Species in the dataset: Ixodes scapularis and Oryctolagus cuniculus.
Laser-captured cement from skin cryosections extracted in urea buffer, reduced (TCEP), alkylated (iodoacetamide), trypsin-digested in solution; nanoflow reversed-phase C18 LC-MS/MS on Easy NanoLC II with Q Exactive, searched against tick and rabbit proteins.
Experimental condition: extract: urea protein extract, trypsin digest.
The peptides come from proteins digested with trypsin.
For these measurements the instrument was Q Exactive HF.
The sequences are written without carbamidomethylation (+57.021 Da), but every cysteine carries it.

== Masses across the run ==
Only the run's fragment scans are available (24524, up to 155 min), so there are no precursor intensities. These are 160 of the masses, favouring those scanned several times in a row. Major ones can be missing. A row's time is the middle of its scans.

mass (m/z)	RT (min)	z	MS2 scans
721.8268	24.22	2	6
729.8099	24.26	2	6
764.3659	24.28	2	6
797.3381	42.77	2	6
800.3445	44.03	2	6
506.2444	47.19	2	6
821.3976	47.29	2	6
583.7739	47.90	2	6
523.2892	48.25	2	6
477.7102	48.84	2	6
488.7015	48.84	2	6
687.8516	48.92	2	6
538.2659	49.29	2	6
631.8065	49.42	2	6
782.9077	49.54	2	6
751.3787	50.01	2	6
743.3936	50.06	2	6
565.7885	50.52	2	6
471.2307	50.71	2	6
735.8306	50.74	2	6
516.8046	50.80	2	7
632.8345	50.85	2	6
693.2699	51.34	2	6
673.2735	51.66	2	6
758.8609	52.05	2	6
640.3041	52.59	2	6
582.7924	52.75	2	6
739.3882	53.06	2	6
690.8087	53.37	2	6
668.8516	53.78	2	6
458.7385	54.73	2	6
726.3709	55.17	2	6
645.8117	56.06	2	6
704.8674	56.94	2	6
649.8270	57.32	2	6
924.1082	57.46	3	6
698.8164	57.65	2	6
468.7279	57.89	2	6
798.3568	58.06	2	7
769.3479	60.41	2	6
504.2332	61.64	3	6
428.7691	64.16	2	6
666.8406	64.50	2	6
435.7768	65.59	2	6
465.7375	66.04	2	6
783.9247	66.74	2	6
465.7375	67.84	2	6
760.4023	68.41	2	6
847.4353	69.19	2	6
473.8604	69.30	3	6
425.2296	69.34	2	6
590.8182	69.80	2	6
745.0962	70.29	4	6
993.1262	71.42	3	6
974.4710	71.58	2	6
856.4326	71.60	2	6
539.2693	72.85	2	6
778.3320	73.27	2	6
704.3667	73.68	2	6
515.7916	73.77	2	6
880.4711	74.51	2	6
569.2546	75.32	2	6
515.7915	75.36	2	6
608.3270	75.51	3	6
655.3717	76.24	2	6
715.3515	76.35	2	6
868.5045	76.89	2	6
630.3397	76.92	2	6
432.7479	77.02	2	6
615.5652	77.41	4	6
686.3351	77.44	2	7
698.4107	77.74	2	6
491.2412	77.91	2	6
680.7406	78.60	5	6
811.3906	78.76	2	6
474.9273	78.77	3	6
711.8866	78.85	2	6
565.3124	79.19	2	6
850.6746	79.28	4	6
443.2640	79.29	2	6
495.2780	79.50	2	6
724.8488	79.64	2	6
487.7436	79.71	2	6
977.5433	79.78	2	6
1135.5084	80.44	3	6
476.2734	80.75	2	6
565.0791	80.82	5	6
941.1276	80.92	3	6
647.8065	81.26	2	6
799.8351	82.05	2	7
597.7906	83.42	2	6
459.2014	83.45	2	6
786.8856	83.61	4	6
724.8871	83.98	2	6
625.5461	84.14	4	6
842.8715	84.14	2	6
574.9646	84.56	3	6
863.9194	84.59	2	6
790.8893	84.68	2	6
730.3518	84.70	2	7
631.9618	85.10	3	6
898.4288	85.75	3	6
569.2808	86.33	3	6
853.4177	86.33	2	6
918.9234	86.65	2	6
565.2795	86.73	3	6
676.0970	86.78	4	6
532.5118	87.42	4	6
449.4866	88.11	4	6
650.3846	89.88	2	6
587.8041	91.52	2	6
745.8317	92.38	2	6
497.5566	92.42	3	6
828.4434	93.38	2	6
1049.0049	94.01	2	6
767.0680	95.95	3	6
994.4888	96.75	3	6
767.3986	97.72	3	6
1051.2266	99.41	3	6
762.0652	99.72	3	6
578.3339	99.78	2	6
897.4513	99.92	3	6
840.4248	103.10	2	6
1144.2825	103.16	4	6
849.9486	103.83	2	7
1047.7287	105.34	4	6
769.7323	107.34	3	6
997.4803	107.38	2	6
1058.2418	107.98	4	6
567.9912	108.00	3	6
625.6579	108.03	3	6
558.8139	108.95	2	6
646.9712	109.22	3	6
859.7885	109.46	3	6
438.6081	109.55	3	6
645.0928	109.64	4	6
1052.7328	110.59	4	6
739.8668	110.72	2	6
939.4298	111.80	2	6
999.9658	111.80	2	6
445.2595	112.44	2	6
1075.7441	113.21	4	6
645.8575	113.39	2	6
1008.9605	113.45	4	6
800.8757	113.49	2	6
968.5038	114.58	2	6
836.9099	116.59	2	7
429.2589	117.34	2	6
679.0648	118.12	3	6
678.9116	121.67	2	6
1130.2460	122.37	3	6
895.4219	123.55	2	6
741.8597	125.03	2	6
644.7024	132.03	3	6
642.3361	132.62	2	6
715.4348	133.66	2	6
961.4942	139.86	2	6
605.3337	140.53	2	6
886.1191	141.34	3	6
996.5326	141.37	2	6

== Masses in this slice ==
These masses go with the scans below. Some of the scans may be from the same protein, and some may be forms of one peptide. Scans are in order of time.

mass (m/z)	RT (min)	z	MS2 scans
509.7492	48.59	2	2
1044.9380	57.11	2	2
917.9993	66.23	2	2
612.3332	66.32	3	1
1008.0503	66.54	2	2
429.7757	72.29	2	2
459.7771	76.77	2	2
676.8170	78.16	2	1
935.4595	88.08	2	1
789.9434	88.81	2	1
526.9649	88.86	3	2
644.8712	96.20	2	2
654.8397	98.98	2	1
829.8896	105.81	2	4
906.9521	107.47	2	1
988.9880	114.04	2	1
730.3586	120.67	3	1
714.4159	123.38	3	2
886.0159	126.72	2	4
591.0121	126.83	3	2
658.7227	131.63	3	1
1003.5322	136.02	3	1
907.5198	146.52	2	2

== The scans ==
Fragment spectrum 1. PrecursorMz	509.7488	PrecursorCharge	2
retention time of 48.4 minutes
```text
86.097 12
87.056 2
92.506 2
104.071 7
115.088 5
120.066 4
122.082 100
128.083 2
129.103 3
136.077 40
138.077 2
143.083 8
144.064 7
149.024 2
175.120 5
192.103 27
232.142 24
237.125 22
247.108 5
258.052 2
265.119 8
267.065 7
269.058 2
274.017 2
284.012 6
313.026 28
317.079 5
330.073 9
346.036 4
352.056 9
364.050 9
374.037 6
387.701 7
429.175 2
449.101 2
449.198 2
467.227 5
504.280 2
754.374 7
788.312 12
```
Marked peaks:
86.097,Imm-L/I
136.077,Imm-Y
175.120,y1
237.125,a2
247.108,b2-H2O
265.119,b2
467.227,y3
754.374,y6
Leading candidate: YTSSIYER
P(correct): 90%

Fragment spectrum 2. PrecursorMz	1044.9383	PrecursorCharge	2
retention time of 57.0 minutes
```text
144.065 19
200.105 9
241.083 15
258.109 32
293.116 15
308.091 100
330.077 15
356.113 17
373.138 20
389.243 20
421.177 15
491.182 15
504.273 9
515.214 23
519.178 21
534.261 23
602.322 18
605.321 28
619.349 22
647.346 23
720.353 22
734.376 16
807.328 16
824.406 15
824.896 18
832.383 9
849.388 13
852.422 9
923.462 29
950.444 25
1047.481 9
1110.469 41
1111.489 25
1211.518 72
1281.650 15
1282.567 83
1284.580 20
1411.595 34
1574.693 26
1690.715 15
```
Marked peaks:
373.138,internal-QED
389.243,y3
504.273,y4
515.214,b5
605.321,y5
720.353,y6
807.328,b7
832.383,y7-NH3
849.388,y7
950.444,y8
1110.469,y9
1211.518,y10
1282.567,y11
1411.595,y12
1574.693,y13
Leading candidate: AAQEDYEATCTEDTDLEK
P(correct): 99%

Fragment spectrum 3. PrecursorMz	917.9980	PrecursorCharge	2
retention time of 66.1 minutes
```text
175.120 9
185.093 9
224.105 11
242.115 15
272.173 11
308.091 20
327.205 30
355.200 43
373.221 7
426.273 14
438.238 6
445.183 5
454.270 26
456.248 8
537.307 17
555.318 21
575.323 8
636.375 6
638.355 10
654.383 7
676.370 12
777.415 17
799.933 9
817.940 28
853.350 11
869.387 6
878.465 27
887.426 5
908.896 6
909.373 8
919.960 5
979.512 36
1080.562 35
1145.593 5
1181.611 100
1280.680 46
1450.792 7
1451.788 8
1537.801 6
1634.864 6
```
Marked peaks:
175.120,y1
185.093,internal-PS
224.105,internal-PSG-H2O
242.115,internal-PSG
272.173,y2
355.200,internal-PSGL
373.221,y3
454.270,internal-PSGLV
537.307,b6-H2O
555.318,b6
575.323,y5
636.375,b7-H2O
654.383,b7
676.370,y6
777.415,y7
817.940,y16++
878.465,y8
979.512,y9
1080.562,y10
1181.611,y11
1280.680,y12
1450.792,y14
1451.788,y14 13C
1537.801,y15
1634.864,y16
Leading candidate: VTPSGLVTTTTTTTTTPR
P(correct): 99%

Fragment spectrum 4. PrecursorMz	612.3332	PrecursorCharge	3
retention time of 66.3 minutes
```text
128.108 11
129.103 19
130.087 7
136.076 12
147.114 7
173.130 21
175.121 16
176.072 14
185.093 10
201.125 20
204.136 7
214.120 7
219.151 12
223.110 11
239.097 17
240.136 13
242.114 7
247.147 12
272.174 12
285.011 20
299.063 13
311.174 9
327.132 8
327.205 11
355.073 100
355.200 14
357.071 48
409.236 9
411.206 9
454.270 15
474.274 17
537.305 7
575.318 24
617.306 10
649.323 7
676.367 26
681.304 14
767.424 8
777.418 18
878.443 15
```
Same neutral mass as scan 3, in a different charge state and at about the same time. Recurring here: scan 3's y1, y2, y5, y6 and y7.
Marked peaks:
173.130,a2
175.121,y1
201.125,b2
242.114,internal-PSG
272.174,y2
355.200,internal-PSGL
454.270,internal-PSGLV
474.274,y4
537.305,b6-H2O
575.318,y5
676.367,y6
777.418,y7
Leading candidate: VTPSGLVTTTTTTTTTPR
P(correct): 90%

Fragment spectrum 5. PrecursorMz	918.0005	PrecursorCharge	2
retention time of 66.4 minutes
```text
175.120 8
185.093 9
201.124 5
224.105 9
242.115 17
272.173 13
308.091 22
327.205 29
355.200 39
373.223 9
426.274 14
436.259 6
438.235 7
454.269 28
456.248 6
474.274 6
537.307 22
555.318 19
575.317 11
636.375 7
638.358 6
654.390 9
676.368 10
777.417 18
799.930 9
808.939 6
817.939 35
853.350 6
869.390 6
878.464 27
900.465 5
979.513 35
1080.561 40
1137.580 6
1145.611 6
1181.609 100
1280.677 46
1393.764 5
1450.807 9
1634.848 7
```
Same precursor as scan 3 and at about the same time. The peaks in common include that scan's y6, y7, y8, y9, y10, y11, y12 and y16++.
Marked peaks:
175.120,y1
185.093,internal-PS
201.124,b2
224.105,internal-PSG-H2O
242.115,internal-PSG
272.173,y2
355.200,internal-PSGL
373.223,y3
454.269,internal-PSGLV
474.274,y4
537.307,b6-H2O
555.318,b6
575.317,y5
636.375,b7-H2O
654.390,b7
676.368,y6
777.417,y7
808.939,y16-H2O++
817.939,y16++
878.464,y8
979.513,y9
1080.561,y10
1181.609,y11
1280.677,y12
1393.764,y13
Leading candidate: VTPSGLVTTTTTTTTTPR
P(correct): 99%

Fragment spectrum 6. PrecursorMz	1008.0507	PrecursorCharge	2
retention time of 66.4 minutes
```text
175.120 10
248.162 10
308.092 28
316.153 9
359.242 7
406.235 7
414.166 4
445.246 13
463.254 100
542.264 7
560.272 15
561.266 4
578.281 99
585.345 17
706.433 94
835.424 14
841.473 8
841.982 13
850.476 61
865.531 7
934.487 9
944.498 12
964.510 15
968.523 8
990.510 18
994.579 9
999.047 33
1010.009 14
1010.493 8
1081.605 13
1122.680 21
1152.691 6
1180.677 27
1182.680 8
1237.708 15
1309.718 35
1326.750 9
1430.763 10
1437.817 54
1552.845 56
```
Marked peaks: none
Leading candidate: no reliable match

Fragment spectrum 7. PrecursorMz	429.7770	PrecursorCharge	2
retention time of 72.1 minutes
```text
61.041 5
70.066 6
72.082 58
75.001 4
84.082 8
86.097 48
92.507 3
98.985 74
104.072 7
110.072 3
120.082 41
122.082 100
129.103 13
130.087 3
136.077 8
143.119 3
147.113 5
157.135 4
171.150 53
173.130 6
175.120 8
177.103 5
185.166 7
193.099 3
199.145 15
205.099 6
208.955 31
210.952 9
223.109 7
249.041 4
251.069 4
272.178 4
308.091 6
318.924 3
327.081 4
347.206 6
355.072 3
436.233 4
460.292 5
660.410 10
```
Marked peaks:
72.082,Imm-V
86.097,Imm-L/I
171.150,a2
175.120,y1
199.145,b2
347.206,y3
460.292,y4
660.410,y6
Leading candidate: VVSLLATR
P(correct): 98%

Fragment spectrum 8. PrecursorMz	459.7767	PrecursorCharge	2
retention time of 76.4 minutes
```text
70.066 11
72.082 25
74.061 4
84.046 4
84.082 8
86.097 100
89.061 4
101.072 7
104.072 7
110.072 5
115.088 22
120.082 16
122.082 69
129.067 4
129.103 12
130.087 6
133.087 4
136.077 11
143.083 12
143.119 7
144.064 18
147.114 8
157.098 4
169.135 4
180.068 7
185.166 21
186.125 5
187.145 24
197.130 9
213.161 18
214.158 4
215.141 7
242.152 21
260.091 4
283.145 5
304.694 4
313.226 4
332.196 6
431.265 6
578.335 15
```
Marked peaks:
72.082,Imm-V
84.082,Imm-K-NH3
86.097,Imm-L/I
101.072,a2
120.082,Imm-F
129.067,b2
129.103,y1-H2O
130.087,y1-NH3
147.114,y1
185.166,internal-LV-CO
213.161,internal-LV
214.158,a3
242.152,b3
332.196,y3
431.265,y4
578.335,y5
Leading candidate: AGLVFVNAK
P(correct): 99%

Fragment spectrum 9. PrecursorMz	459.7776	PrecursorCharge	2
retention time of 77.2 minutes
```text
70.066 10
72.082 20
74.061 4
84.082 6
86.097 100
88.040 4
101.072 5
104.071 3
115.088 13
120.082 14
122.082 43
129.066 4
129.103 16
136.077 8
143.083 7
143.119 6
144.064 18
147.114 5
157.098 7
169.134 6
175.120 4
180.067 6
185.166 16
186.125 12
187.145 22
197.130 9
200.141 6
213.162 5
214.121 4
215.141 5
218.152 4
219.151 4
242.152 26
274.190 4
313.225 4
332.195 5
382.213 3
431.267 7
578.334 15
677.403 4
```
The same precursor as scan 8. Shared peaks include scan 8's b2, b3, y1, y3, y4 and y5.
Marked peaks:
72.082,Imm-V
84.082,Imm-K-NH3
86.097,Imm-L/I
101.072,a2
120.082,Imm-F
129.066,b2
129.103,y1-H2O
147.114,y1
185.166,internal-LV-CO
186.125,internal-VN-CO
200.141,y2-H2O
213.162,internal-LV
214.121,internal-VN
218.152,y2
242.152,b3
332.195,y3
431.267,y4
578.334,y5
677.403,y6
Leading candidate: AGLVFVNAK
P(correct): 99%

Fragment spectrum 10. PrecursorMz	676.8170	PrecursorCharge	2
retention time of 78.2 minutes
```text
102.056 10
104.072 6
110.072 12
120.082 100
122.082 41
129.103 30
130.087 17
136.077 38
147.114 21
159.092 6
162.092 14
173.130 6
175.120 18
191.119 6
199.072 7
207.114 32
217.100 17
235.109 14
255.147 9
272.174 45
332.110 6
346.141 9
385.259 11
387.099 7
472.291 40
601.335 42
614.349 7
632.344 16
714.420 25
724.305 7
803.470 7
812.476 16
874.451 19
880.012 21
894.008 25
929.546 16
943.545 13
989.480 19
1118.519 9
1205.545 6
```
Marked peaks:
102.056,Imm-E
120.082,Imm-F
175.120,y1
207.114,a2
217.100,b2-H2O
235.109,b2
255.147,y2-NH3
272.174,y2
332.110,internal-SED
346.141,b3-H2O
385.259,y3
472.291,y4
601.335,y5
714.420,y6
874.451,y7
989.480,y8
1118.519,y9
1205.545,y10
Leading candidate: FSEDCLESLPR
P(correct): 99%

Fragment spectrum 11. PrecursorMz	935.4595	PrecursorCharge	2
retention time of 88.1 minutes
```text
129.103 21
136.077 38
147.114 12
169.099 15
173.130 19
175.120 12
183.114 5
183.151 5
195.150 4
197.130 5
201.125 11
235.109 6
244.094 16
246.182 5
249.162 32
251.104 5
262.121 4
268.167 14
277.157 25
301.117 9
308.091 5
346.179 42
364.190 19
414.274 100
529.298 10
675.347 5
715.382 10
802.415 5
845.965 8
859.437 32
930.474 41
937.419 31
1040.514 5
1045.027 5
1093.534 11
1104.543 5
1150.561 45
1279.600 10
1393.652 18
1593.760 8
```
Marked peaks:
129.103,y1-H2O
136.077,Imm-Y
147.114,y1
169.099,internal-PA
173.130,internal-SI-CO
183.114,internal-SI-H2O
201.125,internal-SI
235.109,internal-YA
244.094,internal-NE
246.182,y2
249.162,a2
251.104,internal-YS
268.167,internal-PAV
277.157,b2
301.117,internal-NEG
346.179,b3-H2O
364.190,b3
414.274,y4
529.298,y5
715.382,y6
802.415,y7
859.437,y8
930.474,y9
1093.534,y10
1150.561,y11
1279.600,y12
1393.652,y13
1593.760,y15
Leading candidate: IYSINEGYAGSWDPAVK
P(correct): 99%

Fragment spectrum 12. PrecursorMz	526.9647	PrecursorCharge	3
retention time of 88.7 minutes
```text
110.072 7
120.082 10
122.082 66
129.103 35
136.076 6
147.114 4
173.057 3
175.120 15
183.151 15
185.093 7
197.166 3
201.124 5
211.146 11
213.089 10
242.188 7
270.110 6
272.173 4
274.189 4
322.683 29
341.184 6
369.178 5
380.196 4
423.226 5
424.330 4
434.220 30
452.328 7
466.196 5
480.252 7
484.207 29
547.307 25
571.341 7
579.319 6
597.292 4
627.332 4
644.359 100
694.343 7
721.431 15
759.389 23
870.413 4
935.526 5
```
Marked peaks:
173.057,internal-DG
175.120,y1
183.151,internal-IP-CO
185.093,internal-PD-CO
211.146,internal-IP
213.089,internal-PD
242.188,b2
270.110,internal-PDG
274.189,y2
322.683,y5++
369.178,internal-PDGV
380.196,y6++
423.226,internal-PLPD
424.330,a4
434.220,y3
452.328,b4
480.252,internal-PLPDG
484.207,internal-PDGVD
547.307,y4
579.319,internal-PLPDGV
627.332,y5-NH3
644.359,y5
721.431,b7
759.389,y6
935.526,b9
Leading candidate: KIPLPDGVDPLCVR
P(correct): 99%

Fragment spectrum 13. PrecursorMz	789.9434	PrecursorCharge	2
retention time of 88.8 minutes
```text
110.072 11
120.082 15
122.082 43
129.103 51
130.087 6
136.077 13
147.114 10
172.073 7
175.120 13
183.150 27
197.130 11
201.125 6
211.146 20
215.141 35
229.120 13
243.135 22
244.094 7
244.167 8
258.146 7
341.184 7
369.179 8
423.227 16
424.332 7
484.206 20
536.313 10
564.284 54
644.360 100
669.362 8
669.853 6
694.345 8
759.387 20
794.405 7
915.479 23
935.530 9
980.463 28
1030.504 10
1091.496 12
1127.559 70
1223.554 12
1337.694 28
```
The same neutral mass as scan 12, at another charge and at about the same time. Recurring here: that scan's b9, y1, y5 and y6.
Marked peaks:
175.120,y1
183.150,internal-IP-CO
211.146,internal-IP
369.179,internal-PDGV
484.206,internal-PDGVD
564.284,y10++
644.360,y5
759.387,y6
915.479,y8
935.530,b9
1030.504,y9
1127.559,y10
1337.694,y12
Leading candidate: KIPLPDGVDPLCVR
P(correct): 99%
Likely interfering peptide: ELLDQGEEELFEK/2 at m/z 789.88, with y1 147.114, b2 243.135, y3 423.227, y4 536.313, y6 794.405, y8 980.463, y10 1223.554

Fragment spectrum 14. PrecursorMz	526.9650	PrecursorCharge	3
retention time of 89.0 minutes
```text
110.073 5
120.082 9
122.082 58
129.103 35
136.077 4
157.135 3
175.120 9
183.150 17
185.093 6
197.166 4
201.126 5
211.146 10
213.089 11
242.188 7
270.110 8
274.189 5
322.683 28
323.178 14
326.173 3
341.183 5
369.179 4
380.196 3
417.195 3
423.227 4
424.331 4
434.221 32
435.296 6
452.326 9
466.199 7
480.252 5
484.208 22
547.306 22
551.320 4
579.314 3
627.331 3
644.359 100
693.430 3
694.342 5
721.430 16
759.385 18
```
The same precursor as scan 12 and at about the same time. Recurring here: scan 12's y1, y2, y3, y4, y5, y5++, y6 and y6++.
Marked peaks:
175.120,y1
183.150,internal-IP-CO
185.093,internal-PD-CO
211.146,internal-IP
213.089,internal-PD
242.188,b2
270.110,internal-PDG
274.189,y2
322.683,y5++
326.173,internal-LPD
369.179,internal-PDGV
380.196,y6++
417.195,y3-NH3
423.227,internal-PLPD
424.331,a4
434.221,y3
435.296,b4-NH3
452.326,b4
480.252,internal-PLPDG
484.208,internal-PDGVD
547.306,y4
579.314,internal-PLPDGV
627.331,y5-NH3
644.359,y5
693.430,a7
721.430,b7
759.385,y6
Leading candidate: KIPLPDGVDPLCVR
P(correct): 99%

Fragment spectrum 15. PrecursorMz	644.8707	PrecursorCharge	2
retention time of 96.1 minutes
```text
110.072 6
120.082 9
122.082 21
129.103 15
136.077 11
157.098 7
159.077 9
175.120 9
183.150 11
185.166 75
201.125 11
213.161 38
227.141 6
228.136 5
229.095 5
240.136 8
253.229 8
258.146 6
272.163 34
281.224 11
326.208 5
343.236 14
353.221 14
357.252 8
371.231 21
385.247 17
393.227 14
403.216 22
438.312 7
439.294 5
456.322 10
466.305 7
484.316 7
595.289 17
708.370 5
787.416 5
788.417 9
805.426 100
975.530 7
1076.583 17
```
Marked peaks:
120.082,Imm-F
159.077,internal-TG
175.120,y1
185.166,a2
201.125,internal-VT
213.161,b2
240.136,internal-VTG-H2O
258.146,internal-VTG
272.163,internal-TGL
343.236,a4
353.221,b4-H2O
371.231,b4
393.227,y3
403.216,y7++
456.322,a5
466.305,b5-H2O
484.316,b5
595.289,y5
708.370,y6
787.416,y7-H2O
805.426,y7
975.530,y9
1076.583,y10
Leading candidate: IVTGLPISDFAR
P(correct): 99%

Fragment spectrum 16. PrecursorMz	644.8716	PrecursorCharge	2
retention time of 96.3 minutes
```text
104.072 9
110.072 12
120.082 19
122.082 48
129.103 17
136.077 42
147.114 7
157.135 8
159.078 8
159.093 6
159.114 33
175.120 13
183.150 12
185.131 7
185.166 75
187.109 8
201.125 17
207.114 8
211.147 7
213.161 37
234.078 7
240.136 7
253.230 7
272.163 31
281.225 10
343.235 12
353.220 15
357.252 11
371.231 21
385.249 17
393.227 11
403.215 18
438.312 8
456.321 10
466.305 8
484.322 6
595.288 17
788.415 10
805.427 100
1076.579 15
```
The same precursor as scan 15 and at about the same time. Shared peaks include that scan's b2, b4, y1, y3, y5, y7, y7++ and y10.
Marked peaks:
120.082,Imm-F
159.078,internal-TG
175.120,y1
183.150,internal-LP-CO
185.166,a2
201.125,internal-VT
211.147,internal-LP
213.161,b2
272.163,internal-TGL
343.235,a4
353.220,b4-H2O
371.231,b4
393.227,y3
403.215,y7++
466.305,b5-H2O
595.288,y5
805.427,y7
1076.579,y10
Leading candidate: IVTGLPISDFAR
P(correct): 99%

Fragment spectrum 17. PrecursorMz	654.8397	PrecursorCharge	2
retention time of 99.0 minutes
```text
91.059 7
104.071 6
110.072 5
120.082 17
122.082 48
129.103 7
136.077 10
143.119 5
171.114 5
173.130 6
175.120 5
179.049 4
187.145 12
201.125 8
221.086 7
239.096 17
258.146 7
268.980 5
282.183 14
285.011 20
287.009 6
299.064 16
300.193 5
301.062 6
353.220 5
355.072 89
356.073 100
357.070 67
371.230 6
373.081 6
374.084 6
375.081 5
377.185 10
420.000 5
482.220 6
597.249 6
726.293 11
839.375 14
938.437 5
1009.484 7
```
Marked peaks:
120.082,Imm-F
173.130,a2
175.120,y1
201.125,b2
282.183,b3-H2O
300.193,b3
353.220,b4-H2O
371.230,b4
482.220,y3
597.249,y4
726.293,y5
839.375,y6
938.437,y7
1009.484,y8
Leading candidate: LSVAVLEDCFR
P(correct): 99%

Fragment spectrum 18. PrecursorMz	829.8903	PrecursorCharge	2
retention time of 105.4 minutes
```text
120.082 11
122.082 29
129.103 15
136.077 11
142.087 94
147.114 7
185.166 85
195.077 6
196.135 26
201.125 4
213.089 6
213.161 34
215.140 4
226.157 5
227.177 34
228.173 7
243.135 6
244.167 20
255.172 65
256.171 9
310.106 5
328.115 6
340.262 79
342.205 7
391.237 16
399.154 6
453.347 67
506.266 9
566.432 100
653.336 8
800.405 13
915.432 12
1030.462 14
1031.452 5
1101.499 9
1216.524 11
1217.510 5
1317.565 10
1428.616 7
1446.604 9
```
Marked peaks:
120.082,Imm-F
129.103,y1-H2O
147.114,y1
185.166,a2
213.161,b2
226.157,y2-H2O
244.167,y2
342.205,b3
391.237,y3
506.266,y4
653.336,y5
800.405,y6
915.432,y7
1030.462,y8
1101.499,y9
1216.524,y10
1317.565,y11
1428.616,y12-H2O
Leading candidate: VIETDADDFFDFPK
P(correct): 99%

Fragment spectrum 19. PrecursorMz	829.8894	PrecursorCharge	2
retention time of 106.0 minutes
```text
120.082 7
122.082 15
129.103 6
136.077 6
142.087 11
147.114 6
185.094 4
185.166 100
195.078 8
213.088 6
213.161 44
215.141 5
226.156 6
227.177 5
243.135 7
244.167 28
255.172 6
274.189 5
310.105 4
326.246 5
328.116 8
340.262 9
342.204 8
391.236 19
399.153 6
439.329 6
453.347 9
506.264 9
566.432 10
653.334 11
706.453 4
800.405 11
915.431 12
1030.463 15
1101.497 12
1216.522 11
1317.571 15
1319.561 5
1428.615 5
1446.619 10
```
Same precursor as scan 18. The peaks in common include that scan's y4, y5, y6, y7, y8, y9, y10 and y11.
Marked peaks:
120.082,Imm-F
129.103,y1-H2O
147.114,y1
185.166,a2
213.161,b2
215.141,internal-IE-CO
226.156,y2-H2O
243.135,internal-IE
244.167,y2
342.204,b3
391.236,y3
506.264,y4
653.334,y5
800.405,y6
915.431,y7
1030.463,y8
1101.497,y9
1216.522,y10
1317.571,y11
1428.615,y12-H2O
1446.619,y12
Leading candidate: VIETDADDFFDFPK
P(correct): 99%

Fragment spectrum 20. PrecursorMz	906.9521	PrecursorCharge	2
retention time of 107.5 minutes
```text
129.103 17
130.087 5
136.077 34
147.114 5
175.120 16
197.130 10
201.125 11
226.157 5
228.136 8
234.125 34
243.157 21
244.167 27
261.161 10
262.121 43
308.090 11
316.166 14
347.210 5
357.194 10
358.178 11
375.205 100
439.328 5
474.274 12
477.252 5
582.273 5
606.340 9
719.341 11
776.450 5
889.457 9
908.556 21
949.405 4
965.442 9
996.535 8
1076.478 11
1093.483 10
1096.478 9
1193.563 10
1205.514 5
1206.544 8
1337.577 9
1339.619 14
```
Marked peaks:
129.103,y1-H2O
130.087,y1-NH3
136.077,Imm-Y
147.114,y1
226.157,y2-H2O
228.136,internal-VQ
234.125,a2
244.167,y2
261.161,internal-FL
262.121,b2
347.210,a3
357.194,b3-H2O
358.178,b3-NH3
375.205,b3
474.274,b4
1093.483,y9
1339.619,y11
Leading candidate: NFLVFVQDYNVDDPK
P(correct): 90%

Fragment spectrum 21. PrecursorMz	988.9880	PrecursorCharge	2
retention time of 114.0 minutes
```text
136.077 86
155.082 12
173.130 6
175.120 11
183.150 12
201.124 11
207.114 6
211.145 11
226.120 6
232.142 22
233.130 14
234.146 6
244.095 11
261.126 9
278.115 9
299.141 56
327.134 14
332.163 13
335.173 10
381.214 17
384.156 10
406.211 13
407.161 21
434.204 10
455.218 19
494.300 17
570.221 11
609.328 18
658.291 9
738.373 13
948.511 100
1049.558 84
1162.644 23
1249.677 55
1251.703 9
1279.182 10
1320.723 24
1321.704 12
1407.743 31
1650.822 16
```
Marked peaks:
136.077,Imm-Y
173.130,internal-SI-CO
183.150,internal-PL-CO
201.124,internal-SI
211.145,internal-PL
234.146,y2
244.095,internal-GGE
278.115,internal-YGG
299.141,a2
327.134,b2
381.214,y3
384.156,b3
407.161,internal-YGGE
455.218,internal-PLED
494.300,y4
570.221,b5
609.328,y5
738.373,y6
948.511,y8
1049.558,y9
1162.644,y10
1249.677,y11
1320.723,y12
1407.743,y13
1650.822,y16
Leading candidate: YYGGESASITPLEDLFSK
P(correct): 99%

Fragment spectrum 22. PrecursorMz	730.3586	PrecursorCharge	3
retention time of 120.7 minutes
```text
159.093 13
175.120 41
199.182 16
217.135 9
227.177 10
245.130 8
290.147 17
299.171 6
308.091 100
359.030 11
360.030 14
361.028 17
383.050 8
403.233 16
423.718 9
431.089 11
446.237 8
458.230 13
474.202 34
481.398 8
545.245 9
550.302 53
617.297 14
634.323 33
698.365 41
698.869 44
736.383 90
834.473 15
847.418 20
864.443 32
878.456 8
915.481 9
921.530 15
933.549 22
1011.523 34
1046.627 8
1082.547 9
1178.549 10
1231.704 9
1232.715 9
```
Marked peaks:
159.093,Imm-W
175.120,y1
217.135,internal-PF-CO
245.130,internal-PF
290.147,y2
403.233,y3
423.718,y6-H2O++
474.202,internal-PFND
550.302,y4
617.297,b5-NH3
634.323,b5
736.383,y5
847.418,y6-NH3
864.443,y6
878.456,b7
1011.523,y7
1082.547,y8
1178.549,b10
Leading candidate: KVENYPFNDAFQWFIDR
P(correct): 99%
Likely interfering peptide: LIGQIVSSITASLR/2 at m/z 729.44, with b2 227.177, y8 834.473, y9 933.549, y10 1046.627, y12 1231.704

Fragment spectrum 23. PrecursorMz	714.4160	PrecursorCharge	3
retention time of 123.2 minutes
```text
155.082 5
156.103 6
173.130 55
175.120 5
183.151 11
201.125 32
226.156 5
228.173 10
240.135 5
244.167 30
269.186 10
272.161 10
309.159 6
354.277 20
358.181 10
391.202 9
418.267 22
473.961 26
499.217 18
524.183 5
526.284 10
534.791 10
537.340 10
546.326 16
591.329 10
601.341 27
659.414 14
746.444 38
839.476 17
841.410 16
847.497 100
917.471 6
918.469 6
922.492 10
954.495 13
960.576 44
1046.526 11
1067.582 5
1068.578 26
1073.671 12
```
Marked peaks:
155.082,internal-PG
201.125,y4-NH3++
228.173,b2
272.161,internal-SAI
418.267,y4
499.217,internal-PGATGD
526.284,b11-NH3++
534.791,b11++
537.340,y10++
546.326,y5
591.329,b12++
659.414,y6
746.444,y7
839.476,b9
847.497,y8
922.492,b10-H2O
960.576,y9
1068.578,b11
1073.671,y10
Leading candidate: KVPGATGDLTQLLTSIQSAIK
P(correct): 90%

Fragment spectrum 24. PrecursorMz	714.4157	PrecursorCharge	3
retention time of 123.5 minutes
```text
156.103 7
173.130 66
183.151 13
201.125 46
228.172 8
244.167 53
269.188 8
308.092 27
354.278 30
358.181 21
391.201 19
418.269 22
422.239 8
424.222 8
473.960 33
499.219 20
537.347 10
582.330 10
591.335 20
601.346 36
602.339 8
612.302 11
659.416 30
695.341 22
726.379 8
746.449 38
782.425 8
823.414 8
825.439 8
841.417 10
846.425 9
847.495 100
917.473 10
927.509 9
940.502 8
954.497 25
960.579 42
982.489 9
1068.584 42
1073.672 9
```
Same precursor as scan 23 and at about the same time. Shared peaks include scan 23's b11, b12++, y4, y6, y7, y8, y9 and y10.
Marked peaks:
201.125,y4-NH3++
228.172,b2
418.269,y4
499.219,internal-PGATGD
582.330,b12-H2O++
591.335,b12++
659.416,y6
726.379,b8
746.449,y7
847.495,y8
960.579,y9
1068.584,b11
1073.672,y10
Leading candidate: KVPGATGDLTQLLTSIQSAIK
P(correct): 90%

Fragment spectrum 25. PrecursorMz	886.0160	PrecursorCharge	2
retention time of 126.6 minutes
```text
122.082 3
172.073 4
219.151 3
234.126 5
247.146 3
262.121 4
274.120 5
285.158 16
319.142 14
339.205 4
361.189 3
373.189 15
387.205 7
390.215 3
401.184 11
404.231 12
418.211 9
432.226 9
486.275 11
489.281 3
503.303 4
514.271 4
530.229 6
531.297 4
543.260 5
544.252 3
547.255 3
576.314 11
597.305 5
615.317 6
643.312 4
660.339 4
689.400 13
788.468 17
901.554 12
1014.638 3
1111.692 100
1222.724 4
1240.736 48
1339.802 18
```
Marked peaks:
172.073,internal-GN
219.151,internal-FV-CO
234.126,internal-NF-CO
247.146,internal-FV
262.121,internal-NF
285.158,b3
319.142,internal-GNF
361.189,internal-NFV
404.231,a4
418.211,internal-GNFV
432.226,b4
489.281,y4
503.303,a5
514.271,b5-NH3
531.297,b5
576.314,y5
643.312,b6-NH3
660.339,b6
689.400,y6
788.468,y7
901.554,y8
1014.638,y9
1111.692,y10
1222.724,y11-H2O
1240.736,y11
1339.802,y12
Leading candidate: IGNFVEPIIVISNSLR
P(correct): 99%

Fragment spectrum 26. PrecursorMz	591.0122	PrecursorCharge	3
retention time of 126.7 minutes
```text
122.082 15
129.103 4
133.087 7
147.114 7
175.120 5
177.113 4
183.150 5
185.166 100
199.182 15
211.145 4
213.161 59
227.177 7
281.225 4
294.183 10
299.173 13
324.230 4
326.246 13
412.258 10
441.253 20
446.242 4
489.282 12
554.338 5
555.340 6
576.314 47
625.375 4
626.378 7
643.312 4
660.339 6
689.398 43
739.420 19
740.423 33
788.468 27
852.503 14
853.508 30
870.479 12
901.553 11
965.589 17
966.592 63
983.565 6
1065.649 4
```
Same neutral mass as scan 25, in a different charge state and at about the same time. The peaks in common include that scan's b6, y4, y5, y6, y7 and y8.
Marked peaks:
175.120,y1
324.230,internal-PII
326.246,internal-IIV
489.282,y4
576.314,y5
643.312,b6-NH3
660.339,b6
689.398,y6
788.468,y7
870.479,b8
901.553,y8
983.565,b9
Leading candidate: IGNFVEPIIVISNSLR
P(correct): 90%

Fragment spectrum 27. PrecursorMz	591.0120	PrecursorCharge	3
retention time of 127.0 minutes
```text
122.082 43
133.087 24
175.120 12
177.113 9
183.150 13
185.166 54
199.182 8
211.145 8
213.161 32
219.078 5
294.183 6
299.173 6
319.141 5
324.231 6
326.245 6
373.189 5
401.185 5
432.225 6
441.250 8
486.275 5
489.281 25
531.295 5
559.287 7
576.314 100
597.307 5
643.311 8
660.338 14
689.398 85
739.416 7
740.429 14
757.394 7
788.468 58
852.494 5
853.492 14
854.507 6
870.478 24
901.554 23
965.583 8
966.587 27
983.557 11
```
Same precursor as scan 26 and at about the same time. The peaks in common include that scan's b8, b9, y1, y4, y5, y6, y7 and y8.
Marked peaks:
175.120,y1
183.150,internal-PI-CO
185.166,internal-IV-CO
211.145,internal-PI
213.161,internal-IV
319.141,internal-GNF
324.231,internal-PII
326.245,internal-IIV
432.225,b4
489.281,y4
531.295,b5
559.287,y5-NH3
576.314,y5
643.311,b6-NH3
660.338,b6
689.398,y6
757.394,b7
788.468,y7
870.478,b8
901.554,y8
983.557,b9
Leading candidate: IGNFVEPIIVISNSLR
P(correct): 99%

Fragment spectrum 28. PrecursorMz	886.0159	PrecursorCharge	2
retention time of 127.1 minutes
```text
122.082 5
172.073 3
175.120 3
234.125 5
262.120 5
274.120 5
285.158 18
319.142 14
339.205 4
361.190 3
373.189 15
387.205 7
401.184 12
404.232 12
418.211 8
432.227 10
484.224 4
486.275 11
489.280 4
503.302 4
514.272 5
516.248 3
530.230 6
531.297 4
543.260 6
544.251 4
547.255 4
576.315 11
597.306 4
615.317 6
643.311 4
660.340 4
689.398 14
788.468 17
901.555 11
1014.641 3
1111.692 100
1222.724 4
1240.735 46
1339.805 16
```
The same precursor as scan 25. Recurring here: that scan's y5, y6, y7, y8, y9, y10, y11 and y12.
Marked peaks:
172.073,internal-GN
175.120,y1
234.125,internal-NF-CO
262.120,internal-NF
285.158,b3
319.142,internal-GNF
361.190,internal-NFV
404.232,a4
418.211,internal-GNFV
432.227,b4
489.280,y4
503.302,a5
514.272,b5-NH3
531.297,b5
576.315,y5
643.311,b6-NH3
660.340,b6
689.398,y6
788.468,y7
901.555,y8
1014.641,y9
1111.692,y10
1222.724,y11-H2O
1240.735,y11
1339.805,y12
Leading candidate: IGNFVEPIIVISNSLR
P(correct): 99%

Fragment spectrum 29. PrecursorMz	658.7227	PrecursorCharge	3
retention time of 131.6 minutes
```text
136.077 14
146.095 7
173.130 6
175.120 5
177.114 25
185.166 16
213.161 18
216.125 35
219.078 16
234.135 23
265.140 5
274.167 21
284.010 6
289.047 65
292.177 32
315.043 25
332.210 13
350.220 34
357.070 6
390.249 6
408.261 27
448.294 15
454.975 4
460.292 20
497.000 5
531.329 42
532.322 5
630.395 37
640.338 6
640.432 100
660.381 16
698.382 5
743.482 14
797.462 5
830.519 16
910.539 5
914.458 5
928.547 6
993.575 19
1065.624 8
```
Marked peaks:
136.077,Imm-Y
175.120,y1
185.166,a2
213.161,b2
460.292,y4
531.329,y5
630.395,y6
743.482,y7
797.462,b9
830.519,y8
910.539,b10
993.575,y9
Leading candidate: VLVTGAAGQIAYSLVATIAR
P(correct): 99%

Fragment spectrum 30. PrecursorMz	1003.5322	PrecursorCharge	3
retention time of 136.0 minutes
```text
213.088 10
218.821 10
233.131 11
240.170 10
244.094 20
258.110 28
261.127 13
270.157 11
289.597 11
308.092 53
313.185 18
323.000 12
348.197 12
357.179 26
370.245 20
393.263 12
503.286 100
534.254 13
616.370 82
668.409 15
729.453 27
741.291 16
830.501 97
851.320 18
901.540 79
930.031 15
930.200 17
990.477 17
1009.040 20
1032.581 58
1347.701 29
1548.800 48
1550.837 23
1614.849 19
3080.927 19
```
Marked peaks:
213.088,internal-DP
244.094,internal-DQ
258.110,b3
348.197,internal-AIY
357.179,internal-LDQ
370.245,y3-H2O
503.286,y4
534.254,b5
616.370,y5
729.453,y6
830.501,y7
901.540,y8
1032.581,y9
1347.701,y12
1548.800,b14
Leading candidate: ADAIYVVFDPSKLEIGEEMATLLDQLK
P(correct): 90%

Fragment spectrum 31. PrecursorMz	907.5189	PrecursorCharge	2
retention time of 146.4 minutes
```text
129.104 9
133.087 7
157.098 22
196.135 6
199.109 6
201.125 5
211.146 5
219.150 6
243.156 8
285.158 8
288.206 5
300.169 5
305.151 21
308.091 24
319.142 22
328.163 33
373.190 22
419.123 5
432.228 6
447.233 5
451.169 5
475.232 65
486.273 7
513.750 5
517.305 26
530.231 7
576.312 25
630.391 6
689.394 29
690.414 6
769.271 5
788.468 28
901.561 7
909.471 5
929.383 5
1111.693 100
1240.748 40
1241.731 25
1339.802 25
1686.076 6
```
Relative to scan 25, the neutral mass is about 43.01 Da heavier. Recurring here: scan 25's y5, y6, y7, y8, y10, y11 and y12. Moved by the same mass: scan 25's b3 to 328.163, b4 to 475.232.
Marked peaks:
129.104,a1
157.098,b1
201.125,internal-IS
211.146,internal-PI
288.206,y2
300.169,a3
319.142,internal-GNF
328.163,b3
475.232,b4
576.312,y5
689.394,y6
788.468,y7
901.561,y8
1111.693,y10
1240.748,y11
1339.802,y12
Leading candidate: (+43.01)-IGNFVEPIIVISNSLR
P(correct): 90%

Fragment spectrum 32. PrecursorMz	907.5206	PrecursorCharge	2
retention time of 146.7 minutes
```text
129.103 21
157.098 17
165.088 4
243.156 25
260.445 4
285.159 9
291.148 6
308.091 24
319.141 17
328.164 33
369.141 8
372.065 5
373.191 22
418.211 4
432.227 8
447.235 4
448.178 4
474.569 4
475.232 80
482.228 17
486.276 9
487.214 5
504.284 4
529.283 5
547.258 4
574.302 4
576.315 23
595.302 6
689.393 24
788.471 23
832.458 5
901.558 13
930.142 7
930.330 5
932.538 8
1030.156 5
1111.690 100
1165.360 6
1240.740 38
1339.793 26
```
Same precursor as scan 31 and at about the same time. Recurring here: scan 31's b4, y5, y6, y7, y8, y10, y11 and y12.
Marked peaks:
129.103,a1
157.098,b1
319.141,internal-GNF
328.164,b3
418.211,internal-GNFV
447.235,a4
475.232,b4
574.302,b5
576.315,y5
689.393,y6
788.471,y7
901.558,y8
1111.690,y10
1240.740,y11
1339.793,y12
Leading candidate: (+43.01)-IGNFVEPIIVISNSLR
P(correct): 90%

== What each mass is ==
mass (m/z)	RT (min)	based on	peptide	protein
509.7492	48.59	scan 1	YTSSIYER	Heat shock protein, putative (B7QJZ5)
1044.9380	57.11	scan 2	AAQEDYEATCTEDTDLEK	Secreted protein, putative (B7QH79)
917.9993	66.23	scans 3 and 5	VTPSGLVTTTTTTTTTPR	Heat shock protein, putative (B7QJZ5)
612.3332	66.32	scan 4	VTPSGLVTTTTTTTTTPR	Heat shock protein, putative (B7QJZ5)
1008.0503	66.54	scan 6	unknown	-
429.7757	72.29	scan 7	VVSLLATR	Secreted protein, putative (B7QH79)
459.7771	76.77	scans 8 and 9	AGLVFVNAK	Heat shock protein, putative (B7QJZ5)
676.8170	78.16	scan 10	FSEDCLESLPR	Secreted protein, putative (B7QH79)
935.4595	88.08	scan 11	IYSINEGYAGSWDPAVK	Fructose-1,6-bisphosphatase isozyme 2 (B7PLL4)
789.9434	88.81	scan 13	KIPLPDGVDPLCVR	Heat shock protein, putative (B7QJZ5)
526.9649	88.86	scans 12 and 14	KIPLPDGVDPLCVR	Heat shock protein, putative (B7QJZ5)
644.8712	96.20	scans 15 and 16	IVTGLPISDFAR	Malate dehydrogenase (A0A4D5RGK4)
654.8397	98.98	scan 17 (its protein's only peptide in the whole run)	LSVAVLEDCFR	Galectin (A0A4D5RPI9) (rests on one peptide)
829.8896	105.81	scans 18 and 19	VIETDADDFFDFPK	Heat shock protein, putative (B7QJZ5)
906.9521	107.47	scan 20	NFLVFVQDYNVDDPK	Rab GDP dissociation inhibitor (B7PIZ1)
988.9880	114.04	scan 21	YYGGESASITPLEDLFSK	Rab GDP dissociation inhibitor (B7PIZ1)
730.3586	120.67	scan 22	KVENYPFNDAFQWFIDR	Putative endocytosis/signaling protein ehd1 (A0A4D5RQ33)
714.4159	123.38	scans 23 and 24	KVPGATGDLTQLLTSIQSAIK	Fructose-1,6-bisphosphatase isozyme 2 (B7PLL4)
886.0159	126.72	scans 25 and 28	IGNFVEPIIVISNSLR	Secreted protein, putative (B7QH79)
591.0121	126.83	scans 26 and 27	IGNFVEPIIVISNSLR	Secreted protein, putative (B7QH79)
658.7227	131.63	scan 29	VLVTGAAGQIAYSLVATIAR	Malate dehydrogenase (A0A4D5RGK4)
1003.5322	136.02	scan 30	ADAIYVVFDPSKLEIGEEMATLLDQLK	Putative endocytosis/signaling protein ehd1 (A0A4D5RQ33)
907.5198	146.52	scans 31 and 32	(+43.01)-IGNFVEPIIVISNSLR	Secreted protein, putative (B7QH79)

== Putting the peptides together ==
- Scans 1, 3, 4, 5, 8, 9, 12, 13, 14, 18 and 19: 5 peptides of Heat shock protein, putative (IscW_ISCW023475, B7QJZ5). These scans cover residues 20-33, 48-65, 120-128, 141-154 and 175-182 of its 191 residues.
- Scans 2, 7, 10, 25, 26, 27, 28, 31 and 32: 4 peptides of Secreted protein, putative (8041209, B7QH79). These scans cover residues 74-110 and 222-237 of its 242 residues.
- Scans 11, 23 and 24: 2 peptides of Fructose-1,6-bisphosphatase isozyme 2 (IscW_ISCW005292, B7PLL4). These scans cover residues 23-43 and 209-225 of its 338 residues.
- Scans 15, 16 and 29: 2 peptides of Malate dehydrogenase (A0A4D5RGK4). These scans cover residues 8-27 and 300-311 of its 334 residues.
- Scans 20 and 21: 2 peptides of Rab GDP dissociation inhibitor (IscW_ISCW017892, B7PIZ1). These scans cover residues 39-56 and 145-159 of its 446 residues.
- Scans 22 and 30: 2 peptides of Putative endocytosis/signaling protein ehd1 (A0A4D5RQ33). These scans cover residues 312-355 of its 586 residues.